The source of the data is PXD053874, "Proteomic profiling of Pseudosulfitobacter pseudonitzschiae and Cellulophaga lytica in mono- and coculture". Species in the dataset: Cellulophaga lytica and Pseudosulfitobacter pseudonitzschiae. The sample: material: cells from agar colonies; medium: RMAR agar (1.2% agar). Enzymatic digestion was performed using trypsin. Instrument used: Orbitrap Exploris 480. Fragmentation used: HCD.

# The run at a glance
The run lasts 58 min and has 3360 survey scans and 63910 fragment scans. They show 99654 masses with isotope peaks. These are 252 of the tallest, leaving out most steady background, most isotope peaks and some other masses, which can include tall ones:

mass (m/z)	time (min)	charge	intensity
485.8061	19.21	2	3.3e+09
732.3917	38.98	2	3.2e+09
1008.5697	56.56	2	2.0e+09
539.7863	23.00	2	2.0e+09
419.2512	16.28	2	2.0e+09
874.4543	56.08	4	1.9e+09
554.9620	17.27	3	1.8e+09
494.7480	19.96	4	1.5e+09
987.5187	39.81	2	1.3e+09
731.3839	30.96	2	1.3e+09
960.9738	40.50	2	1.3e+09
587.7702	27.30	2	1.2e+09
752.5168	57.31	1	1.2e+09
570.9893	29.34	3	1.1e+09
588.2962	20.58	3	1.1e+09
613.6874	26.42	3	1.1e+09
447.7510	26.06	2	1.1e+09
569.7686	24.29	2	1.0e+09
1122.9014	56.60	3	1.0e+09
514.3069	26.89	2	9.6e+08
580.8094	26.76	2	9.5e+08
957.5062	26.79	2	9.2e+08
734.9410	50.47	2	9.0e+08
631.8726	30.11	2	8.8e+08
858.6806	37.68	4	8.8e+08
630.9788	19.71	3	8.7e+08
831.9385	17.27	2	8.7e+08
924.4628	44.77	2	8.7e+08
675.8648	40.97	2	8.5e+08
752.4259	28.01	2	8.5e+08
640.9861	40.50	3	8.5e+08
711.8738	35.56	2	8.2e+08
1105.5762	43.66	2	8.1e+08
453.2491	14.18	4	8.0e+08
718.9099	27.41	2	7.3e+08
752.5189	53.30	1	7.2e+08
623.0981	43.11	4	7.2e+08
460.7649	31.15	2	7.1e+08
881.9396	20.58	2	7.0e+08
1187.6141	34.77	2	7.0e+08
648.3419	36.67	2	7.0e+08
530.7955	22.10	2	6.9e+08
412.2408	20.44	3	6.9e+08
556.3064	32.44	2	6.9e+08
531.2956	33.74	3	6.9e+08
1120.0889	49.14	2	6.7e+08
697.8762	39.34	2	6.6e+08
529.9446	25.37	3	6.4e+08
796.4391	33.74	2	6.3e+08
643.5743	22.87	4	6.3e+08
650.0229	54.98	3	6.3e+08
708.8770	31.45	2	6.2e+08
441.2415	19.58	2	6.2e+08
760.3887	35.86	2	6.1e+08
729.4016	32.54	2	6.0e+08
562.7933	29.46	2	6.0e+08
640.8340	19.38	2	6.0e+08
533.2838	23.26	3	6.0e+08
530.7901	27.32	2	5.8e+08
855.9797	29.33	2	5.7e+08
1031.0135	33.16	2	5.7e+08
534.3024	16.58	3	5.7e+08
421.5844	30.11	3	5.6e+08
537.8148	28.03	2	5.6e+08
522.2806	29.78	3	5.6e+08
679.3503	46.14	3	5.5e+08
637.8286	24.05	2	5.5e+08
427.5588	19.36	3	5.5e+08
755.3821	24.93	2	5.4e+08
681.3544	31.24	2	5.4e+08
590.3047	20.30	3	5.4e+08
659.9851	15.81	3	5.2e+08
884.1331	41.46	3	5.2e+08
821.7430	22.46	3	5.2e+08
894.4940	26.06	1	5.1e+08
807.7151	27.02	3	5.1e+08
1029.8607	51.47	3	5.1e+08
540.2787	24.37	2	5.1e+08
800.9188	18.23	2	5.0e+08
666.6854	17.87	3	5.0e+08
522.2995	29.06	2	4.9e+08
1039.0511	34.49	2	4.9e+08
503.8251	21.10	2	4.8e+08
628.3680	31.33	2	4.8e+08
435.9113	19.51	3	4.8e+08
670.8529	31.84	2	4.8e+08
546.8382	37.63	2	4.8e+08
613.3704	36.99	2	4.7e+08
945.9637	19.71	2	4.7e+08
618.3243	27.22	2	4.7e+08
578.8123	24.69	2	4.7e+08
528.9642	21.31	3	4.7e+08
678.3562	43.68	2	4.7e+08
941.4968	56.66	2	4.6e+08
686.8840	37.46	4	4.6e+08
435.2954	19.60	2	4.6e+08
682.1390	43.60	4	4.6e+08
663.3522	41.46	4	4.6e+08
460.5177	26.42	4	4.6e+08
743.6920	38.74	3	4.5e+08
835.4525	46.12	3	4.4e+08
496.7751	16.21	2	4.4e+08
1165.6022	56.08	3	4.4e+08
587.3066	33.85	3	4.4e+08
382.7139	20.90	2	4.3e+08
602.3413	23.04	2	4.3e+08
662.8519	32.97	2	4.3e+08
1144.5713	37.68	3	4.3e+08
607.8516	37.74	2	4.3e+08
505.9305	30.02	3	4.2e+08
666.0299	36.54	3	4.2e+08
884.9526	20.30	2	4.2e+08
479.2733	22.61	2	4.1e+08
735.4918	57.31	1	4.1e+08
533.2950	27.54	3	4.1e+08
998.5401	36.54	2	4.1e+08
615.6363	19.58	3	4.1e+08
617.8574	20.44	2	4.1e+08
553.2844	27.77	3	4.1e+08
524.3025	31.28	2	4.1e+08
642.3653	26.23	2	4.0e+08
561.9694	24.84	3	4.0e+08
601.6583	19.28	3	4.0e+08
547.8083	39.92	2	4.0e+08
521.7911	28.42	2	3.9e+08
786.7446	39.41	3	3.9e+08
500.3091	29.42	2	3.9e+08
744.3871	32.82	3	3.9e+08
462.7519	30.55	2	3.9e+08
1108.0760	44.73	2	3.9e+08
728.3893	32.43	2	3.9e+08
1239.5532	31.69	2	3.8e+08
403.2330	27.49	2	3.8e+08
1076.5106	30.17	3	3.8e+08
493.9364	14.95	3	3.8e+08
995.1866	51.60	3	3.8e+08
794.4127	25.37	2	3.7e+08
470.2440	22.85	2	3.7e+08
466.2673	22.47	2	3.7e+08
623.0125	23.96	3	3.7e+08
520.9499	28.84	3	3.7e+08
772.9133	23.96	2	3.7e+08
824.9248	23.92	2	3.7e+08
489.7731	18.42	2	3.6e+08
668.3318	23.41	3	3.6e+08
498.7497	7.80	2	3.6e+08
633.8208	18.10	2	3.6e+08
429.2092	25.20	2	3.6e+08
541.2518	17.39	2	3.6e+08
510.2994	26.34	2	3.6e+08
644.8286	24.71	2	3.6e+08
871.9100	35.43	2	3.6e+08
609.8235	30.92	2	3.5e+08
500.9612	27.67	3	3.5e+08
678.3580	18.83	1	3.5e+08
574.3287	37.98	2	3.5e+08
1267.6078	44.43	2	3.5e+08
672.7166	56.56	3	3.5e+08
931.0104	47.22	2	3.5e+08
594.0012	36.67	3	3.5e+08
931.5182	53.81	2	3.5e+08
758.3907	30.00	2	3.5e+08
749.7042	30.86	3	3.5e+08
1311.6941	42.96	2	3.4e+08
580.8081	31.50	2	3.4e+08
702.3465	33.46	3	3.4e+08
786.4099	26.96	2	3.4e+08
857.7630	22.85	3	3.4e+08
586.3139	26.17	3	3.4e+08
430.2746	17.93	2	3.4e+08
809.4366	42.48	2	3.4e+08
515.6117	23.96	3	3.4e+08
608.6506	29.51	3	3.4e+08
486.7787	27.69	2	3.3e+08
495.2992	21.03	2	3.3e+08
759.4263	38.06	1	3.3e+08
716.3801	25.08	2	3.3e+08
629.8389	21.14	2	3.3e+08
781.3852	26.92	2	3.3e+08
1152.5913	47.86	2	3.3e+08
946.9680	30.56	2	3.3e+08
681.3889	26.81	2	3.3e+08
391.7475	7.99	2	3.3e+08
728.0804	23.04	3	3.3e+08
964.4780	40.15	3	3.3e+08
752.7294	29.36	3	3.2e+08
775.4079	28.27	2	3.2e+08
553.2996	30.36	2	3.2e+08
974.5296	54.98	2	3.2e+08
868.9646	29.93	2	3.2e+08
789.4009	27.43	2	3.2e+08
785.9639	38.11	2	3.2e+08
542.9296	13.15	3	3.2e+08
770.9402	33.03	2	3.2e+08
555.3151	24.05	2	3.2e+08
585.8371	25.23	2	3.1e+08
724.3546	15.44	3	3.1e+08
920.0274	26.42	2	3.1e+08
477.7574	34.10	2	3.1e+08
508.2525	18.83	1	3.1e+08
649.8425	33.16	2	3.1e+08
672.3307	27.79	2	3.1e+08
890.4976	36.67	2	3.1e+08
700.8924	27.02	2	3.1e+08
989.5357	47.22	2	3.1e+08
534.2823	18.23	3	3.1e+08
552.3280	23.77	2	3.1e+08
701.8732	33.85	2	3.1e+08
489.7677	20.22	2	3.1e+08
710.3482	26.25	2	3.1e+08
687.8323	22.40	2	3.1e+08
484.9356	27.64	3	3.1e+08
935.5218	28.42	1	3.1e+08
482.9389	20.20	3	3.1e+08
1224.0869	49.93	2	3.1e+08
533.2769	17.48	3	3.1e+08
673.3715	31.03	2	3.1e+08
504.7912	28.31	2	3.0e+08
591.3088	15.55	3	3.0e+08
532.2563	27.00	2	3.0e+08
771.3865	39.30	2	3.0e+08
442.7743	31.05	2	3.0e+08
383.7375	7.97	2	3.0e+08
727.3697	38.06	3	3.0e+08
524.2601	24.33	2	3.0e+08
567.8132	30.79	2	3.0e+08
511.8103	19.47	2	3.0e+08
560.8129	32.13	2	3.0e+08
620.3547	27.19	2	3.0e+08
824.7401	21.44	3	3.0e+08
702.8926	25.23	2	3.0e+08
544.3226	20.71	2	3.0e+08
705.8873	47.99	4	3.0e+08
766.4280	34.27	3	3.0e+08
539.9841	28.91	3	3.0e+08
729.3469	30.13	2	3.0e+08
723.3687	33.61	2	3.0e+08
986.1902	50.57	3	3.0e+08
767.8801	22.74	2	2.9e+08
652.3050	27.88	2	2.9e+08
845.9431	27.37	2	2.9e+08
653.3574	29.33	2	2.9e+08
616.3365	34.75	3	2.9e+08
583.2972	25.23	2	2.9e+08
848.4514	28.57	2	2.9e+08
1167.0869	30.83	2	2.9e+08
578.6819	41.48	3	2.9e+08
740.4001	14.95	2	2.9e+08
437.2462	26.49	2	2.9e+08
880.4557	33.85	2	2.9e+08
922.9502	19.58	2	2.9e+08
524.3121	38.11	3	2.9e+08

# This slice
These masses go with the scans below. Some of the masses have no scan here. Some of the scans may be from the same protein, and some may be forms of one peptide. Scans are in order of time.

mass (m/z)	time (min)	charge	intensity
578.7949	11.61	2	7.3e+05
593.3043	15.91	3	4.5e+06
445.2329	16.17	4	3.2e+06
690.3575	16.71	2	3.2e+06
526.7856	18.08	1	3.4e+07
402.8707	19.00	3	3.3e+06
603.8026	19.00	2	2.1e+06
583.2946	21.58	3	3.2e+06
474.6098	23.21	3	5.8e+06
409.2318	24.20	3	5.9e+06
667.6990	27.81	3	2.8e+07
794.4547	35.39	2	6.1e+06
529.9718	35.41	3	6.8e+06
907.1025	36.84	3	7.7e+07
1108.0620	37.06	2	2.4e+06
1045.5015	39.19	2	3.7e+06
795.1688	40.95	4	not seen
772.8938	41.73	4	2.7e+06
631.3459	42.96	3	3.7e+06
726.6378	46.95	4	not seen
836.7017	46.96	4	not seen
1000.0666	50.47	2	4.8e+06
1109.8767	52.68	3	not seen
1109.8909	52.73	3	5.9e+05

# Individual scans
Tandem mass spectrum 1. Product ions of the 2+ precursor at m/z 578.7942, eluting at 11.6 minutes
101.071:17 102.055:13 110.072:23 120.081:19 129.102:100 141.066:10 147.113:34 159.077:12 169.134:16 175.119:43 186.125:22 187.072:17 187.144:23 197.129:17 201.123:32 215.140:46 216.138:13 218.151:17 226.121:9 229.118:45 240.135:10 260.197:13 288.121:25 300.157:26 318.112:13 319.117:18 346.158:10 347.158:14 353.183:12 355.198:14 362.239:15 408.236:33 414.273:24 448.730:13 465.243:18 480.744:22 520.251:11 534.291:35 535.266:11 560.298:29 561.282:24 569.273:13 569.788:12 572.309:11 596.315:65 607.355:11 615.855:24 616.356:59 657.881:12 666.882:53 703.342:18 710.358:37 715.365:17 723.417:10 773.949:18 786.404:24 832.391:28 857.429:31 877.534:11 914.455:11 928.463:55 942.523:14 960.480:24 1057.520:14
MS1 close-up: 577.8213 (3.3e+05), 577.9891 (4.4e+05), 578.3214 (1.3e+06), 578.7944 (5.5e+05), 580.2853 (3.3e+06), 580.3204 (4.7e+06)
Match: VEAFNPGHSAK - 99%
From: Cysteine synthase (Celly_2721, F0RAH5)
Fragment assignments: y1 147.113 | y2 218.151 | y6 596.315 | y7 710.358 | y8 857.429 | y9 928.463 | y10 1057.520 | b2 229.118 | b3 300.157 | y1-H2O 129.102 | y10-H2O++ 520.251 | a2 201.123 | p-H2O++ 569.788 | immonium E 102.055 | immonium H 110.072 | immonium F 120.081

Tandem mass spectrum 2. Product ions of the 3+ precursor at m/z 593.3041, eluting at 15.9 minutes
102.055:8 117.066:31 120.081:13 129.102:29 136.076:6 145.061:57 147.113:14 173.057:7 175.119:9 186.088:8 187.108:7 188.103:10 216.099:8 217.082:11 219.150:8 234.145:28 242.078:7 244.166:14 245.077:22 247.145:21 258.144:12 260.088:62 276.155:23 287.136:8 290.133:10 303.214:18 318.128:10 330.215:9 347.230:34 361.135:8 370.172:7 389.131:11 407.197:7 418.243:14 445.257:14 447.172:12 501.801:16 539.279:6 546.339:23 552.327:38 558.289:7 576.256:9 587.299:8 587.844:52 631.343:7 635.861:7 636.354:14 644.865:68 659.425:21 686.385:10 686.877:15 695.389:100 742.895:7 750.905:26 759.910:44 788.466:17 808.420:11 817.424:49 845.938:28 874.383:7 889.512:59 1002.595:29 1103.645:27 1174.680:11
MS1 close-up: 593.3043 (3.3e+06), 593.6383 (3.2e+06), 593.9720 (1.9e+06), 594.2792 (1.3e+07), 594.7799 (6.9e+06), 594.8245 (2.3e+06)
Match: SGDETNATITEIKDRK - 99%
From: Small ribosomal subunit biogenesis GTPase RsgA (rsgA, F0RDP9)
Fragment assignments: y1 147.113 | y2 303.214 | y3 418.243 | y4 546.339 | y5 659.425 | y5++ 330.215 | y6 788.466 | y7 889.512 | y7++ 445.257 | y8 1002.595 | y8++ 501.801 | y9 1103.645 | y9++ 552.327 | y10 1174.680 | y10++ 587.844 | y11++ 644.865 | y12++ 695.389 | y13++ 759.910 | y14++ 817.424 | y15++ 845.938 | b2 145.061 | b3 260.088 | b4 389.131 | y1-H2O 129.102 | y11-H2O++ 635.861 | y11-NH3++ 636.354 | y12-H2O++ 686.385 | y12-NH3++ 686.877 | y13-H2O++ 750.905 | y14-H2O++ 808.420 | b3-H2O 242.078 | a2 117.066 | a4 361.135 | p-H2O+++ 587.299 | GD internal 173.057 | NA internal 186.088 | TN-CO internal 188.103 | TN internal 216.099 | DE-CO internal 217.082 | DE internal 245.077 | TNA internal 287.136 | immonium E 102.055

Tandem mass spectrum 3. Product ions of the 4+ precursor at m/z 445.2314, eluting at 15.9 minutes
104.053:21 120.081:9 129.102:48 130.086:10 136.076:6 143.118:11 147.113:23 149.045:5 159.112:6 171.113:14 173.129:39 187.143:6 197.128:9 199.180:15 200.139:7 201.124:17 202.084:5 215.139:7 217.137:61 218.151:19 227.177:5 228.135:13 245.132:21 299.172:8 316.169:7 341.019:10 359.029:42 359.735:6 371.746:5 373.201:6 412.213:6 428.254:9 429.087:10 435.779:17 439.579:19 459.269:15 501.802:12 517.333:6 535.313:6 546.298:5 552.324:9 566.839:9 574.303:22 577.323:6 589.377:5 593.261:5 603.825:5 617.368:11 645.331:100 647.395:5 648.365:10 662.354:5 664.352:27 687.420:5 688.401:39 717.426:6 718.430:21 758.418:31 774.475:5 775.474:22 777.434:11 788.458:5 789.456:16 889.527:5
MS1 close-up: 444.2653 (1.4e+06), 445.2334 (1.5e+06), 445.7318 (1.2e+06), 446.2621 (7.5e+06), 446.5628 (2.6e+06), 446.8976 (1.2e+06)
The same neutral mass as scan 2, in a different charge state and at about the same time. Recurring here: scan 2's y1, y6, y7, y8++ and y9++.
Match: SGDETNATITEIKDRK - 90%
From: Small ribosomal subunit biogenesis GTPase RsgA (rsgA, F0RDP9)
Fragment assignments: y1 147.113 | y6 788.458 | y7 889.527 | y8++ 501.802 | y9++ 552.324 | y1-H2O 129.102 | y1-NH3 130.086

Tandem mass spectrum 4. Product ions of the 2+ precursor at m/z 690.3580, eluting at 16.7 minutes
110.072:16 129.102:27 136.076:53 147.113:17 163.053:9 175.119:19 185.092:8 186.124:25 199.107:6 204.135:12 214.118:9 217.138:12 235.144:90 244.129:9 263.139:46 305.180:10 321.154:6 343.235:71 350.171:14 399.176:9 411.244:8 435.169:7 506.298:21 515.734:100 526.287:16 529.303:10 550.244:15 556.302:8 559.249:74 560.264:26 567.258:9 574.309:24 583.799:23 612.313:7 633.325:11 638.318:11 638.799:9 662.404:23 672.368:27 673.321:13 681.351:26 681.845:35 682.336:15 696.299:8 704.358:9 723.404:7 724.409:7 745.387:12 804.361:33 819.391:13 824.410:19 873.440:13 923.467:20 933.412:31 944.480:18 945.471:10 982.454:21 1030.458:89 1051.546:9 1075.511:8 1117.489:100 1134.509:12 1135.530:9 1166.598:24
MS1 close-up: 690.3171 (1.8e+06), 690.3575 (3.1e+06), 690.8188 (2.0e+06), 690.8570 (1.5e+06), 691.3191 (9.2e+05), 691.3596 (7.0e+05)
Match: NVDKVKEMMTGK - 99%
From: Small ribosomal subunit biogenesis GTPase RsgA (rsgA, F0RDP9)
Fragment assignments: y1 147.113 | y2 204.135 | y3 305.180 | y5 567.258 | y6 696.299 | y7 824.410 | y8 923.467 | y9 1051.546 | y9++ 526.287 | y10 1166.598 | y10++ 583.799 | y11++ 633.325 | b2 214.118 | b5 556.302 | b8 944.480 | b9 1075.511 | y1-H2O 129.102 | y5-NH3 550.244 | a2 186.124 | p-H2O++ 681.351 | p-NH3++ 681.845

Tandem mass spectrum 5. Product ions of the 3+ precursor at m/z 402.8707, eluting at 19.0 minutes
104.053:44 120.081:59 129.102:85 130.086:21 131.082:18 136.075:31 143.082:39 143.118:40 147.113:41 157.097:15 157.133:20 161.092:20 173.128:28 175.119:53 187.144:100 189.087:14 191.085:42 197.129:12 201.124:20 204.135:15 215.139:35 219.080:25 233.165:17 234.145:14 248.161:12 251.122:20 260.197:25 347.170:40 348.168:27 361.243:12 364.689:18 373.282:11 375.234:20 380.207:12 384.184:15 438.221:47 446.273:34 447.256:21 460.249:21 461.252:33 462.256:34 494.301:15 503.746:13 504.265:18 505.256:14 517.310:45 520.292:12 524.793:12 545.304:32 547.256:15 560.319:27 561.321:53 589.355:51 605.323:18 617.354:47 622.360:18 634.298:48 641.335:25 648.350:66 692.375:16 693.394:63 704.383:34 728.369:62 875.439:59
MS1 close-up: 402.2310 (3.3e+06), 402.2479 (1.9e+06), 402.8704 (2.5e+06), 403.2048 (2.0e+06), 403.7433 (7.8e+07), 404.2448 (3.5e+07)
Match: ISMFSGHSGVGK - 99%
From: Small ribosomal subunit biogenesis GTPase RsgA (rsgA, F0RDP9)
Fragment assignments: y1 147.113 | y2 204.135 | y5 447.256 | y7 641.335 | y8 728.369 | y8++ 364.689 | y9 875.439 | y9++ 438.221 | y10++ 503.746 | y11++ 547.256 | b2 201.124 | y1-H2O 129.102 | y1-NH3 130.086 | a2 173.128 | immonium M 104.053 | immonium F 120.081

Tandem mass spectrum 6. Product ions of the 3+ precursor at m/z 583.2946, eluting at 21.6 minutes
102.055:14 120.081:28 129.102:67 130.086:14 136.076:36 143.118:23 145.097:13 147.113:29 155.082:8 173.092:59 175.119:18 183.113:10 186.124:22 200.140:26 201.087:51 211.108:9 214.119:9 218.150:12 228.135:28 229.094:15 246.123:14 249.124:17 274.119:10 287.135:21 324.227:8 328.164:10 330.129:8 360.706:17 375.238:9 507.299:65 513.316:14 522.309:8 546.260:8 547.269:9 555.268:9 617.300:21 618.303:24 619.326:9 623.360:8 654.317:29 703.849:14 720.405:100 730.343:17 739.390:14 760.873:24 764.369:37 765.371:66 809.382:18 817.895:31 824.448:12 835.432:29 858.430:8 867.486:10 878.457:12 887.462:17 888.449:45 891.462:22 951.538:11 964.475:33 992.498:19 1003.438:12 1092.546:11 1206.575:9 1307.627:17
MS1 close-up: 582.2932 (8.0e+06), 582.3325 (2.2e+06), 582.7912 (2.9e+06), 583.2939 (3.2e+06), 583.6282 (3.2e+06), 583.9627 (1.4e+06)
Match: INNVTNSFKGEYYAK - 99%
From: Cysteine synthase (Celly_2721, F0RAH5)
Fragment assignments: y1 147.113 | y2 218.150 | y6 730.343 | y7 858.430 | y9 1092.546 | y10 1206.575 | y11 1307.627 | y11++ 654.317 | y12++ 703.849 | y13++ 760.873 | y14++ 817.895 | b2 228.135 | y1-H2O 129.102 | y1-NH3 130.086 | y14-NH3++ 809.382 | b2-NH3 211.108 | a2 200.140 | NNV internal 328.164 | immonium E 102.055 | immonium F 120.081 | immonium Y 136.076

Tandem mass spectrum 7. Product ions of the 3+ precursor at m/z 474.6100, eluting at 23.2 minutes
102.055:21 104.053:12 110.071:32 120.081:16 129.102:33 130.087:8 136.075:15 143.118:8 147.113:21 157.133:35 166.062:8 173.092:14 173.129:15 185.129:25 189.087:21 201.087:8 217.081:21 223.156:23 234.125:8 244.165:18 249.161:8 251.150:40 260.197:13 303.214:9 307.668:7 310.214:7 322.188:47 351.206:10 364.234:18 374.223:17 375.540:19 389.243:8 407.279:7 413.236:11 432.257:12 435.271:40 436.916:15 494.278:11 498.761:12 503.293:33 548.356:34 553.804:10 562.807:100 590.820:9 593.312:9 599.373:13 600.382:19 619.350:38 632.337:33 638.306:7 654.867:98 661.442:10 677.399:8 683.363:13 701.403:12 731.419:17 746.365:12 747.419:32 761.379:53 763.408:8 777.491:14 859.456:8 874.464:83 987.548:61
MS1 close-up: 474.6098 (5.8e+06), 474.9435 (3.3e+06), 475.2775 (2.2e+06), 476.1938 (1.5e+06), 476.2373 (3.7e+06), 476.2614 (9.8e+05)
Match: IAIHIIEEAERK - 99%
From: Cysteine synthase (Celly_2721, F0RAH5)
Fragment assignments: y1 147.113 | y2 303.214 | y3 432.257 | y4 503.293 | y5 632.337 | y6 761.379 | y7 874.464 | y8 987.548 | y8++ 494.278 | y9++ 562.807 | y9+++ 375.540 | y10++ 619.350 | y10+++ 413.236 | y11++ 654.867 | y11+++ 436.916 | b2 185.129 | b4 435.271 | b5 548.356 | b6 661.442 | y1-H2O 129.102 | y1-NH3 130.087 | y5-H2O++ 307.668 | y9-H2O++ 553.804 | a2 157.133 | a4 407.279 | EA-CO internal 173.092 | EA internal 201.087 | IH-CO internal 223.156 | IH internal 251.150 | AIH internal 322.188 | IHI internal 364.234 | immonium E 102.055 | immonium H 110.071

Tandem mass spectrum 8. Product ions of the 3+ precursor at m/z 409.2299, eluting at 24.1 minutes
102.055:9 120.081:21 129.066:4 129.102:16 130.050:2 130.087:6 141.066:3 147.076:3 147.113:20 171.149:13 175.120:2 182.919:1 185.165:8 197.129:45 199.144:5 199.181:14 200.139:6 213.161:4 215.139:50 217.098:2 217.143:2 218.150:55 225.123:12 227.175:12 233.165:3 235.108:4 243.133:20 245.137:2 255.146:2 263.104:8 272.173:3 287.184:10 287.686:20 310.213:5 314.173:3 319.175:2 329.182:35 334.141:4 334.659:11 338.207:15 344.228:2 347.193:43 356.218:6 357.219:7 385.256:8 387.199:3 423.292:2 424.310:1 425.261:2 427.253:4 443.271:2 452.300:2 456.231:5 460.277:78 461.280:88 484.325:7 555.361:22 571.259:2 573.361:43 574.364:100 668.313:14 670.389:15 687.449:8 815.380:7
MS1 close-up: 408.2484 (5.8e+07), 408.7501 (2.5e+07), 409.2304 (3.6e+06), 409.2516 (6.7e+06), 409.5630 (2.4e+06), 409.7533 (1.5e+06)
Match: VVVIFPDHGSR - 90%
From: Cysteine synthase (Celly_2721, F0RAH5)
Fragment assignments: y1 175.120 | y3 319.175 | y4 456.231 | y5 571.259 | y6 668.313 | y6++ 334.659 | y7 815.380 | b2 199.144 | a2 171.149 | immonium F 120.081
Likely interfering peptide: ELLLEAK (2+, m/z 408.25): y1 147.113 | y2 218.150 | b2 243.133 | y3 347.193 | b3 356.218 | y4 460.277 | y5 573.361

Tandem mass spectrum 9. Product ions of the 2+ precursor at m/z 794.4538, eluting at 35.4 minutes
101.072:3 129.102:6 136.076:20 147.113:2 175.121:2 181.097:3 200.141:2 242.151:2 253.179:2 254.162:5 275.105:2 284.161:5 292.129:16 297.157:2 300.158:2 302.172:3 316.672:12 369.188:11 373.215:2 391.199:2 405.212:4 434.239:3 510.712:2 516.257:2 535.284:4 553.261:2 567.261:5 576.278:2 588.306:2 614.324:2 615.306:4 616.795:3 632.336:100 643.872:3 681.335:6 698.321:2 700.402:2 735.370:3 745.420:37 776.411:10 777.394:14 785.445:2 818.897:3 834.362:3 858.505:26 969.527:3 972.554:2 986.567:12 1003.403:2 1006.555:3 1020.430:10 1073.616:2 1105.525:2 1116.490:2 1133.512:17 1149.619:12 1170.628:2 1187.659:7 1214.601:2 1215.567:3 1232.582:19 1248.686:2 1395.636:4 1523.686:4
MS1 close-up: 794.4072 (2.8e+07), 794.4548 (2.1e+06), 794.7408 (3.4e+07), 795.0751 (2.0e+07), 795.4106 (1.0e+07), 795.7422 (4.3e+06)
Match: STLVNTIDKELNIK - 90%
From: Small ribosomal subunit biogenesis GTPase RsgA (rsgA, F0RDP9)
Fragment assignments: y1 147.113 | y9 1073.616 | y10 1187.659 | y11++ 643.872 | y12++ 700.402 | b3 302.172 | b9 972.554 | y1-H2O 129.102 | y10-NH3 1170.628 | b3-H2O 284.161 | p-H2O++ 785.445
Likely interfering peptide: AKDFNEEGELVYQIIPTTTGR (3+, m/z 794.41): y1 175.121 | b2 200.141 | y4 434.239 | y5 535.284 | b5 576.278 | y6 632.336 | y7 745.420 | b7 834.362 | y8 858.505 | y9 986.567 | b9 1020.430 | b10 1133.512 | b11 1232.582

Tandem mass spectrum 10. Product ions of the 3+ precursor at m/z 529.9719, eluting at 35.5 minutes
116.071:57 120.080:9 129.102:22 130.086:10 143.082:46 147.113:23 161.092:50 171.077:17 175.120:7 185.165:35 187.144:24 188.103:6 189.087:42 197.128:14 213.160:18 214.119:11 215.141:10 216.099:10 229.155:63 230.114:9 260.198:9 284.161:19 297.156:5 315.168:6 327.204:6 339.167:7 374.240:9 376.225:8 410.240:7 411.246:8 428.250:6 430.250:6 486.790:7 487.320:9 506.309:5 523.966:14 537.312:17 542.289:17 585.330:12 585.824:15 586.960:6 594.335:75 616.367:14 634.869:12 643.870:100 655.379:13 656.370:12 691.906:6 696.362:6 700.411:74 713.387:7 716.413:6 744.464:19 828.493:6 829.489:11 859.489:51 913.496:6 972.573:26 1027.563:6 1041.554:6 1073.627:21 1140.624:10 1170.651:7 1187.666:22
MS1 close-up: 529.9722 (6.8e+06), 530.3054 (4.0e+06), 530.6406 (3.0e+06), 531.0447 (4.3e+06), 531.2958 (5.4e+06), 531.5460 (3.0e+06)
Same neutral mass as scan 9, at another charge and at about the same time. Recurring here: scan 9's y1, y9, y10, y11++ and y12++.
Match: STLVNTIDKELNIK - 99%
From: Small ribosomal subunit biogenesis GTPase RsgA (rsgA, F0RDP9)
Fragment assignments: y1 147.113 | y2 260.198 | y3 374.240 | y4 487.320 | y5 616.367 | y6 744.464 | y7 859.489 | y7++ 430.250 | y8 972.573 | y8++ 486.790 | y9 1073.627 | y9++ 537.312 | y10 1187.666 | y10++ 594.335 | y11++ 643.870 | y12++ 700.411 | b2 189.087 | y1-H2O 129.102 | y1-NH3 130.086 | y10-H2O++ 585.330 | y10-NH3++ 585.824 | y11-H2O++ 634.869 | b2-H2O 171.077 | b3-H2O 284.161 | b10-H2O++ 542.289 | a2 161.092 | p-H2O+++ 523.966 | LV-CO internal 185.165 | TL-CO internal 187.144 | NT-CO internal 188.103 | TL-H2O internal 197.128 | LV internal 213.160 | VN internal 214.119 | TL internal 215.141 | NT internal 216.099 | VNT-H2O internal 297.156 | VNT internal 315.168 | LVN internal 327.204 | TLVN internal 428.250

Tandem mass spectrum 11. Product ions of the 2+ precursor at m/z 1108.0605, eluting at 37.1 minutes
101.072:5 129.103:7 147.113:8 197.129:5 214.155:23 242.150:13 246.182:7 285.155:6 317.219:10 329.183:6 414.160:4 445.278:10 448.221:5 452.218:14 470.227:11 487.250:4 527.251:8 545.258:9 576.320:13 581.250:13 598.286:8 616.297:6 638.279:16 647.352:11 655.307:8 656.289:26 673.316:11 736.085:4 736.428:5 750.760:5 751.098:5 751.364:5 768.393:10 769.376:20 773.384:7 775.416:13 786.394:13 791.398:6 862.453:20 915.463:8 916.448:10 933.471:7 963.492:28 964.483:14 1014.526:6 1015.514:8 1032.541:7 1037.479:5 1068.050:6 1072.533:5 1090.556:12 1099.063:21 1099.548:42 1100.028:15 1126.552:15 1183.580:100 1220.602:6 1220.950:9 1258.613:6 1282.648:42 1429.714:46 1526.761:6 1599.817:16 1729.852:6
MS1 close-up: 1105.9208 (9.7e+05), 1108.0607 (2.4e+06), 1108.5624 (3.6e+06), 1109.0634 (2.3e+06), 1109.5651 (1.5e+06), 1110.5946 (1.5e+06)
Match: QISGTEGLFVGYTSGAAMQAVK - 99%
From: Cysteine synthase (Celly_2721, F0RAH5)
Fragment assignments: y1 147.113 | y2 246.182 | y3 317.219 | y4 445.278 | y5 576.320 | y6 647.352 | y8 775.416 | y9 862.453 | y10 963.492 | y11 1126.552 | y12 1183.580 | y13 1282.648 | y14 1429.714 | y16 1599.817 | y18++ 915.463 | b2 242.150 | b3 329.183 | b5 487.250 | b6 616.297 | b7 673.316 | b8 786.394 | b9 933.471 | b10 1032.541 | y1-H2O 129.103 | y16-H2O++ 791.398 | b5-NH3 470.227 | b6-H2O 598.286 | b7-H2O 655.307 | b7-NH3 656.289 | b8-H2O 768.393 | b8-NH3 769.376 | b9-NH3 916.448 | b10-H2O 1014.526 | b10-NH3 1015.514 | b11-NH3 1072.533 | a1 101.072 | a2 214.155 | p-H2O++ 1099.063 | p-NH3++ 1099.548

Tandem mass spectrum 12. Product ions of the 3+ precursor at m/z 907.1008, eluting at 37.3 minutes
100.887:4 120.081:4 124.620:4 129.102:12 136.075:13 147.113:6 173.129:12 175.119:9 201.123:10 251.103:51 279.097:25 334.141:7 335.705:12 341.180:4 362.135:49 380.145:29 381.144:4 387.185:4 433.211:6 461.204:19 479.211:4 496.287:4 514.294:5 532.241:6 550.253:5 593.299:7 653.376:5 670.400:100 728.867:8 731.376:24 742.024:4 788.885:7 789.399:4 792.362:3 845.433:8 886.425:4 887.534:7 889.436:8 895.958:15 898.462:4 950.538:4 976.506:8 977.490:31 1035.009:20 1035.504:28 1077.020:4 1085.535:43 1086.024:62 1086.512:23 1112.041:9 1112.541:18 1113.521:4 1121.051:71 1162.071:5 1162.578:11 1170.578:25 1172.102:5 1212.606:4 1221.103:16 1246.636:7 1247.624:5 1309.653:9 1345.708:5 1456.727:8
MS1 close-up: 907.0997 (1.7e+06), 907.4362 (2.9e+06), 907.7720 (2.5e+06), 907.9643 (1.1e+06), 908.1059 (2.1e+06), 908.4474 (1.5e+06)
Match: none found

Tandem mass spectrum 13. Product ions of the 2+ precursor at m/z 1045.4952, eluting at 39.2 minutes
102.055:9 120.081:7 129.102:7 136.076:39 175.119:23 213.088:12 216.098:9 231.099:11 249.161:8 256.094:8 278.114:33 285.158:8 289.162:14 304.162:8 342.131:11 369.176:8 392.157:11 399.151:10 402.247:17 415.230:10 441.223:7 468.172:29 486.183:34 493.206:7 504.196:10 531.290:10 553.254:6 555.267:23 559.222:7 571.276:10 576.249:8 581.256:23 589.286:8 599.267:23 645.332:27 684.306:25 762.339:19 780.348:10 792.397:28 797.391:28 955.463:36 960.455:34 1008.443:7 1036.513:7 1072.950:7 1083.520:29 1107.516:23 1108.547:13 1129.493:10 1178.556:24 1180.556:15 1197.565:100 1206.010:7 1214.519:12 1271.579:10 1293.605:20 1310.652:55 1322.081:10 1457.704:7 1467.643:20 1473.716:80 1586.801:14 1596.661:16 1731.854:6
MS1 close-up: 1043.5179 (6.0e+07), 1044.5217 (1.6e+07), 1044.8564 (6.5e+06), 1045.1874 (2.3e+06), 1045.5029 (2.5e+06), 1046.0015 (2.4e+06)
Match: ETEGSIYINQYFNELNR - 99%
From: Cysteine synthase (Celly_2721, F0RAH5)
Fragment assignments: y1 175.119 | y2 289.162 | y3 402.247 | y4 531.290 | y5 645.332 | y6 792.397 | y7 955.463 | y8 1083.520 | y9 1197.565 | y10 1310.652 | y11 1473.716 | y12 1586.801 | b2 231.099 | b5 504.196 | b7 780.348 | b2-H2O 213.088 | b3-H2O 342.131 | b4-H2O 399.151 | b5-H2O 486.183 | b6-H2O 599.267 | b7-H2O 762.339 | a1 102.055 | immonium F 120.081 | immonium Y 136.076

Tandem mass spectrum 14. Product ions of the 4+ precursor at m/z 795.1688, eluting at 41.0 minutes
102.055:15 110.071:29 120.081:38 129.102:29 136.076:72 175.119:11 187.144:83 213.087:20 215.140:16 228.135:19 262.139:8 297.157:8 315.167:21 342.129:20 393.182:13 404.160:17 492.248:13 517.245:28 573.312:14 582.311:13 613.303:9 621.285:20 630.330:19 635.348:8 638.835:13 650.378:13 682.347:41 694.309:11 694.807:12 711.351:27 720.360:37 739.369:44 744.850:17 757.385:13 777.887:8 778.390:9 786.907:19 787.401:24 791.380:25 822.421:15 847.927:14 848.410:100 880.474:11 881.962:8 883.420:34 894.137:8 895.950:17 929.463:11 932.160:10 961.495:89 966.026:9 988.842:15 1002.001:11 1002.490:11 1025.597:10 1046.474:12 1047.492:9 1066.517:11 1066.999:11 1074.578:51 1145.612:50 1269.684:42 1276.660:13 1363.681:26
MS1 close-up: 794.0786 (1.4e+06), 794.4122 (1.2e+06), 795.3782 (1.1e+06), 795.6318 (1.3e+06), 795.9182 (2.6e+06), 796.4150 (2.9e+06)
Match: TINEYNVYHIPNSIHIPLAELDFHLSK - 60%
From: Molybdopterin-synthase adenylyltransferase (Celly_2804, F0RB44), if the peptide is right
Fragment assignments: y11 1269.684 | y11++ 635.348 | y17++ 966.026 | b2 215.140 | b5 621.285 | y1-H2O 129.102 | a2 187.144 | NSI-H2O internal 297.157 | NSI internal 315.167 | immonium E 102.055 | immonium H 110.071 | immonium F 120.081 | immonium Y 136.076
Likely interfering peptide: ALNKDEKLIWDTSEFPDEYYVEVMDK (4+, m/z 795.13): y2 262.139 | y3 393.182 | y4 492.248 | y6 720.360 | y7 883.420 | b9 1025.597

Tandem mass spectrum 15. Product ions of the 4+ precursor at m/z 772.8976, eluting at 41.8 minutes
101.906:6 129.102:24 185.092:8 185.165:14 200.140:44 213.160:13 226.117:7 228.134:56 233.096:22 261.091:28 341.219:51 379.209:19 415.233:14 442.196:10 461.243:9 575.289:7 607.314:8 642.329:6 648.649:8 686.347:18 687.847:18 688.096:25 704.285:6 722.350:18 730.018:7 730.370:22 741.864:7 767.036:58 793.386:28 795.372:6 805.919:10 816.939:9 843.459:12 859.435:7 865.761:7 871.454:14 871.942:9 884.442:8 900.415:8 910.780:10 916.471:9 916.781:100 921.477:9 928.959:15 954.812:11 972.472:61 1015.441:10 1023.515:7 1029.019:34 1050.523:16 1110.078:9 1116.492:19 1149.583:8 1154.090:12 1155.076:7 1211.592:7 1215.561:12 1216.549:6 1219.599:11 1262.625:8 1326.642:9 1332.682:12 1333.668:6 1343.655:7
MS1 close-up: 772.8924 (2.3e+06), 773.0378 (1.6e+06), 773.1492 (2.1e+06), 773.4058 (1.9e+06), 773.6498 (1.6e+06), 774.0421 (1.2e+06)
Match: NLIPGATDFDVIDKFVKVTDEESAHTAR - 90%
From: Cysteine synthase (Celly_2721, F0RAH5)
Fragment assignments: y6 642.329 | y8 900.415 | y9 1015.441 | y10 1116.492 | y11 1215.561 | y12 1343.655 | y15++ 859.435 | y20++ 1154.090 | y21++ 1211.592 | y24+++ 884.442 | y25+++ 916.781 | y25++++ 687.847 | b2 228.134 | b3 341.219 | y8-NH3++ 442.196 | y12-NH3 1326.642 | b14-NH3++ 741.864 | a2 200.140 | PGA internal 226.117 | y25++++ 13C 688.096

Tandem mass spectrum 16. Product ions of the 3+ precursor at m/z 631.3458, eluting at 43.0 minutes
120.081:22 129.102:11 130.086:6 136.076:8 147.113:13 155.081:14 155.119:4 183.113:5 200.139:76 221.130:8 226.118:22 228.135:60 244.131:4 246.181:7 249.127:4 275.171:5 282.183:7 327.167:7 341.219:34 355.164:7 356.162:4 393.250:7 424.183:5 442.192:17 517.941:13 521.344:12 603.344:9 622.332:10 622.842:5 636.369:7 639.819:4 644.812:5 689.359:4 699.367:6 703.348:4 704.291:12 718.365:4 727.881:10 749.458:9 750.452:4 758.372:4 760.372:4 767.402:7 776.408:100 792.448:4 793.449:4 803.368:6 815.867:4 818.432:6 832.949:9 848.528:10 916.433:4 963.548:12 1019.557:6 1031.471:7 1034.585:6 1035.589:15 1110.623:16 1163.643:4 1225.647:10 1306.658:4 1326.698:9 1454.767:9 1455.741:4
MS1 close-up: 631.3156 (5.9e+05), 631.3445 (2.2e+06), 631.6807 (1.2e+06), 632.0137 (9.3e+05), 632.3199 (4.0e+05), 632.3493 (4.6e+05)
Relative to scan 15, this peptide measures about 1196.55 Da lighter. Shared peaks include scan 15's b2 and b3. Shifted by that mass, divided by the ion's charge: that scan's y12 to 147.113 (y1 here), y25+++ to 517.941 (y14+++ here).
Match: NLIPGATDFDVIDKFVK - 99%
From: Cysteine synthase (Celly_2721, F0RAH5)
Fragment assignments: y1 147.113 | y2 246.181 | y3 393.250 | y4 521.344 | y5 636.369 | y6 749.458 | y7 848.528 | y8 963.548 | y9 1110.623 | y10 1225.647 | y11 1326.698 | y12++ 699.367 | y13 1454.767 | y13++ 727.881 | y14++ 776.408 | y14+++ 517.941 | y15++ 832.949 | b2 228.135 | b3 341.219 | y1-H2O 129.102 | y1-NH3 130.086 | y14-H2O++ 767.402 | a2 200.139 | PG internal 155.081 | PGA internal 226.118 | DK internal 244.131 | PGAT internal 327.167 | PGATD internal 442.192 | immonium F 120.081

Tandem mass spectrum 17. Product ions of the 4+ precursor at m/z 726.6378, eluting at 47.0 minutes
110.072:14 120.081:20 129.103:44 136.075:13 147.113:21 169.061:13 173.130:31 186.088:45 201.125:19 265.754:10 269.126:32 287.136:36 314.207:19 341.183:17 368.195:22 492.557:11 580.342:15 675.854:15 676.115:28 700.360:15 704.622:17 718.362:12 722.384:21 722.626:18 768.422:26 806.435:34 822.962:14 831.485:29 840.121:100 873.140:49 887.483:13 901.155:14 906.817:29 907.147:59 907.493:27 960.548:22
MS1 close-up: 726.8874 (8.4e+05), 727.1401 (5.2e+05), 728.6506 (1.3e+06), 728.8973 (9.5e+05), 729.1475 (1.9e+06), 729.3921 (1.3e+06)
Match: unknown

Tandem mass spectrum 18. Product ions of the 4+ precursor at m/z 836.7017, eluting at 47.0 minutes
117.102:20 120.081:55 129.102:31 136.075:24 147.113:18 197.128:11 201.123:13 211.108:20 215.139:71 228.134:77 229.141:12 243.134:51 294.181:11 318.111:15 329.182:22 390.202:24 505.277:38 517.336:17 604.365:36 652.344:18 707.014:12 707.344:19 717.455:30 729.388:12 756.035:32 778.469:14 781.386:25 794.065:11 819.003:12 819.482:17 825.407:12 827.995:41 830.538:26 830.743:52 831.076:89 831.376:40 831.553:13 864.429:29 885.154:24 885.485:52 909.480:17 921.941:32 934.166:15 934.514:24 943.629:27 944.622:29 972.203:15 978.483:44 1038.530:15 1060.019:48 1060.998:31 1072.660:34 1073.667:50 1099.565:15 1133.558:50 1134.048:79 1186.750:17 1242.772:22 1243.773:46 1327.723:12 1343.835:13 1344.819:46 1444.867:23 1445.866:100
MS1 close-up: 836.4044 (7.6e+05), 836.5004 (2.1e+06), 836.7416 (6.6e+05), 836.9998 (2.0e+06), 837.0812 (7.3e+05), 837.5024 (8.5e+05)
Match: unidentified
Some peaks fit a peptide that may have been co-isolated: ELFYLDHFYELEKEFPNFK (3+, m/z 836.74): y1 147.113 | b2 243.134 | y2 294.181 | b3 390.202 | y4 505.277 | y5 652.344 | y6 781.386 | y7 909.480 | y8 1038.530

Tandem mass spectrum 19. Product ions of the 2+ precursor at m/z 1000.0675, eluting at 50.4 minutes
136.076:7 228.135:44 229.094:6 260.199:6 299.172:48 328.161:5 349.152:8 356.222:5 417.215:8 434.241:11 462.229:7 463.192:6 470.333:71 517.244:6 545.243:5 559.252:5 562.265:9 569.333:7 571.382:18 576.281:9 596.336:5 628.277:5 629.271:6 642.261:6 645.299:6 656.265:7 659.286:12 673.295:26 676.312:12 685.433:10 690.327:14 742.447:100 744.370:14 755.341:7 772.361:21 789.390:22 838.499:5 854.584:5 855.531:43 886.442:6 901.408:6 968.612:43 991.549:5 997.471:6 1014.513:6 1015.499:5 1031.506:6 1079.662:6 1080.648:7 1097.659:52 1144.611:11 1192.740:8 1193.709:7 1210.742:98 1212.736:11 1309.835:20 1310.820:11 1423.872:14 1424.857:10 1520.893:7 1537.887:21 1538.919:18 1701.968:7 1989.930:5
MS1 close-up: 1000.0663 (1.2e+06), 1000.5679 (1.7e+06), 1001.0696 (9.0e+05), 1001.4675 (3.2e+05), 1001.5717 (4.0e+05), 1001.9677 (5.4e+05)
Match: INAYNNVLELIGNTPLIK - 99%
From: Cysteine synthase (Celly_2721, F0RAH5)
Fragment assignments: y2 260.199 | y4 470.333 | y5 571.382 | y6 685.433 | y7 742.447 | y8 855.531 | y9 968.612 | y10 1097.659 | y11 1210.742 | y12 1309.835 | y13 1423.872 | y14 1537.887 | b2 228.135 | b3 299.172 | b4 462.229 | b5 576.281 | b6 690.327 | b7 789.390 | b9 1031.506 | b10 1144.611 | y8-NH3 838.499 | y10-H2O 1079.662 | y10-NH3 1080.648 | y11-H2O 1192.740 | y11-NH3 1193.709 | y14-NH3 1520.893 | b5-NH3 559.252 | b6-NH3 673.295 | b7-NH3 772.361 | a4 434.241 | p-NH3++ 991.549 | NN internal 229.094 | NNV internal 328.161 | NAY internal 349.152 | NAYN internal 463.192 | immonium Y 136.076

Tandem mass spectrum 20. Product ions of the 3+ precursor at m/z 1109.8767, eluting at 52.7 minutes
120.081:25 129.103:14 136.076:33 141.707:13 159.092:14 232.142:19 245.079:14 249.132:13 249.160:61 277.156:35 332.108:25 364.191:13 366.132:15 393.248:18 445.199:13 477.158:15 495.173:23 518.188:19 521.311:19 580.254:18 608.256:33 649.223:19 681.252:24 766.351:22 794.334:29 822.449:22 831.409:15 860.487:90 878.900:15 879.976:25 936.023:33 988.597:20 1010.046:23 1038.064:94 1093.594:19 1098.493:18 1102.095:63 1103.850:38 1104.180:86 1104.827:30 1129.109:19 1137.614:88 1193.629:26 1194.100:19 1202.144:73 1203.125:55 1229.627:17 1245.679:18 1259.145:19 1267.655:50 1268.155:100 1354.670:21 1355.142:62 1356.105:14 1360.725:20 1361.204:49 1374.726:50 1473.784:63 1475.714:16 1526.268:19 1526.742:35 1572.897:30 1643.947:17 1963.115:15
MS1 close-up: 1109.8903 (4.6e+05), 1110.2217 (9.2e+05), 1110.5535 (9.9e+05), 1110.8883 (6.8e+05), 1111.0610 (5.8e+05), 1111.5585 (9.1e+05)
Match: IYSDEWMEAQGFLNAVVEQEKPEIQFVK - 90%
From: Cysteine synthase (Celly_2721, F0RAH5)
Fragment assignments: y3 393.248 | y4 521.311 | y7 860.487 | y8 988.597 | y10 1245.679 | y11 1374.726 | y12 1473.784 | y14++ 822.449 | y16++ 936.023 | y18++ 1038.064 | y19++ 1102.095 | y20++ 1137.614 | y21++ 1202.144 | y22++ 1267.655 | y26++ 1526.268 | b2 277.156 | b3 364.191 | b5 608.256 | b6 794.334 | y1-H2O 129.103 | y19-NH3++ 1093.594 | y20-NH3++ 1129.109 | y21-NH3++ 1193.629 | y22-NH3++ 1259.145 | a2 249.160 | DE internal 245.079 | SDE internal 332.108 | YSD internal 366.132 | YSDE internal 495.173 | SDEW internal 518.188 | immonium F 120.081 | immonium Y 136.076 | immonium W 159.092 | y22++ 13C 1268.155

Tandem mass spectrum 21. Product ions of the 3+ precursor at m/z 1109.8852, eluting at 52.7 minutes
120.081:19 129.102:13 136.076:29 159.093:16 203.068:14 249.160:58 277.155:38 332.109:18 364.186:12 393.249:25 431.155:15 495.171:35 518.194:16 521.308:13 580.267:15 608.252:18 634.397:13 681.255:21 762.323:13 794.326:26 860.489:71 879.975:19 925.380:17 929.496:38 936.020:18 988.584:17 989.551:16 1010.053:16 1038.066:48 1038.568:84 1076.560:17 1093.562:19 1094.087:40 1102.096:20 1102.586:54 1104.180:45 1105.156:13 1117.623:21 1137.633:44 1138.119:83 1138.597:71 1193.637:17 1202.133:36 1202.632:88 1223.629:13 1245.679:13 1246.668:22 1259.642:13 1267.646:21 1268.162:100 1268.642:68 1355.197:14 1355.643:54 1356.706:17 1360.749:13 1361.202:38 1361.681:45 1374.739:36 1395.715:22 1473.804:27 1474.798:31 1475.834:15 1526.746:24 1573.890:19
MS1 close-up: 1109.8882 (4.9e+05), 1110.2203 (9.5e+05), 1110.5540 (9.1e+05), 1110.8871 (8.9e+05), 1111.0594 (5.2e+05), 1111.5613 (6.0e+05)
The same precursor as scan 20 and at about the same time. Recurring here: that scan's y11, y12, y16++, y18++, y19++, y20++, y21++ and y22++.
Match: IYSDEWMEAQGFLNAVVEQEKPEIQFVK - 99%
From: Cysteine synthase (Celly_2721, F0RAH5)
Fragment assignments: y3 393.249 | y4 521.308 | y5 634.397 | y7 860.489 | y8 988.584 | y9 1117.623 | y10 1245.679 | y11 1374.739 | y12 1473.804 | y16++ 936.020 | y18++ 1038.066 | y19++ 1102.096 | y20++ 1137.633 | y21++ 1202.133 | y22++ 1267.646 | b2 277.155 | b3 364.186 | b5 608.252 | b6 794.326 | b7 925.380 | y1-H2O 129.102 | y11-H2O 1356.706 | y19-NH3++ 1093.562 | y21-NH3++ 1193.637 | a2 249.160 | SDE internal 332.109 | DEW internal 431.155 | YSDE internal 495.171 | immonium F 120.081 | immonium Y 136.076 | immonium W 159.093 | y18++ 13C 1038.568 | y21++ 13C 1202.632 | y12 13C 1474.798

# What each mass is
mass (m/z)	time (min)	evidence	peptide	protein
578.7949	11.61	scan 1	VEAFNPGHSAK	Cysteine synthase (F0RAH5)
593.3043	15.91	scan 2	SGDETNATITEIKDRK	rsgA
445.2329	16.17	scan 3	SGDETNATITEIKDRK	rsgA
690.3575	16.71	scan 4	NVDKVKEMMTGK	rsgA
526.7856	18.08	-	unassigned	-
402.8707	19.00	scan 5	ISMFSGHSGVGK	rsgA
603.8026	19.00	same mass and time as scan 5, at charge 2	ISMFSGHSGVGK	rsgA
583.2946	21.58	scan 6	INNVTNSFKGEYYAK	Cysteine synthase (F0RAH5)
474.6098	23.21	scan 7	IAIHIIEEAERK	Cysteine synthase (F0RAH5)
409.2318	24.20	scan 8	VVVIFPDHGSR	Cysteine synthase (F0RAH5)
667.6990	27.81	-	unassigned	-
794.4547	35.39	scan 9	STLVNTIDKELNIK	rsgA
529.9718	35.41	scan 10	STLVNTIDKELNIK	rsgA
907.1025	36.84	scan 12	unassigned	-
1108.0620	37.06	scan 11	QISGTEGLFVGYTSGAAMQAVK	Cysteine synthase (F0RAH5)
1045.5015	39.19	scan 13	ETEGSIYINQYFNELNR	Cysteine synthase (F0RAH5)
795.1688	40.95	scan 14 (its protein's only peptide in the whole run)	TINEYNVYHIPNSIHIPLAELDFHLSK (uncertain)	Molybdopterin-synthase adenylyltransferase (F0RB44), if the peptide is right (rests on one peptide)
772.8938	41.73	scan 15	NLIPGATDFDVIDKFVKVTDEESAHTAR	Cysteine synthase (F0RAH5)
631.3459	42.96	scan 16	NLIPGATDFDVIDKFVK	Cysteine synthase (F0RAH5)
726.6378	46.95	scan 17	unassigned	-
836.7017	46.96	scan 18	unassigned	-
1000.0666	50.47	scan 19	INAYNNVLELIGNTPLIK	Cysteine synthase (F0RAH5)
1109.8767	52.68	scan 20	IYSDEWMEAQGFLNAVVEQEKPEIQFVK	Cysteine synthase (F0RAH5)
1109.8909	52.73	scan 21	IYSDEWMEAQGFLNAVVEQEKPEIQFVK	Cysteine synthase (F0RAH5)

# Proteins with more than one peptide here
- Scans 1, 6, 7, 8, 11, 13, 15, 16, 19, 20 and 21: 10 peptides of Cysteine synthase (Celly_2721, F0RAH5). These scans cover residues 5-48, 51-62, 142-158, 241-290, 304-314 and 319-346 of its 346 residues.
- Scans 2, 3, 4, 5, 9 and 10: 4 peptides of Small ribosomal subunit biogenesis GTPase RsgA (rsgA, F0RDP9). These scans cover residues 55-70 and 166-203 of its 317 residues.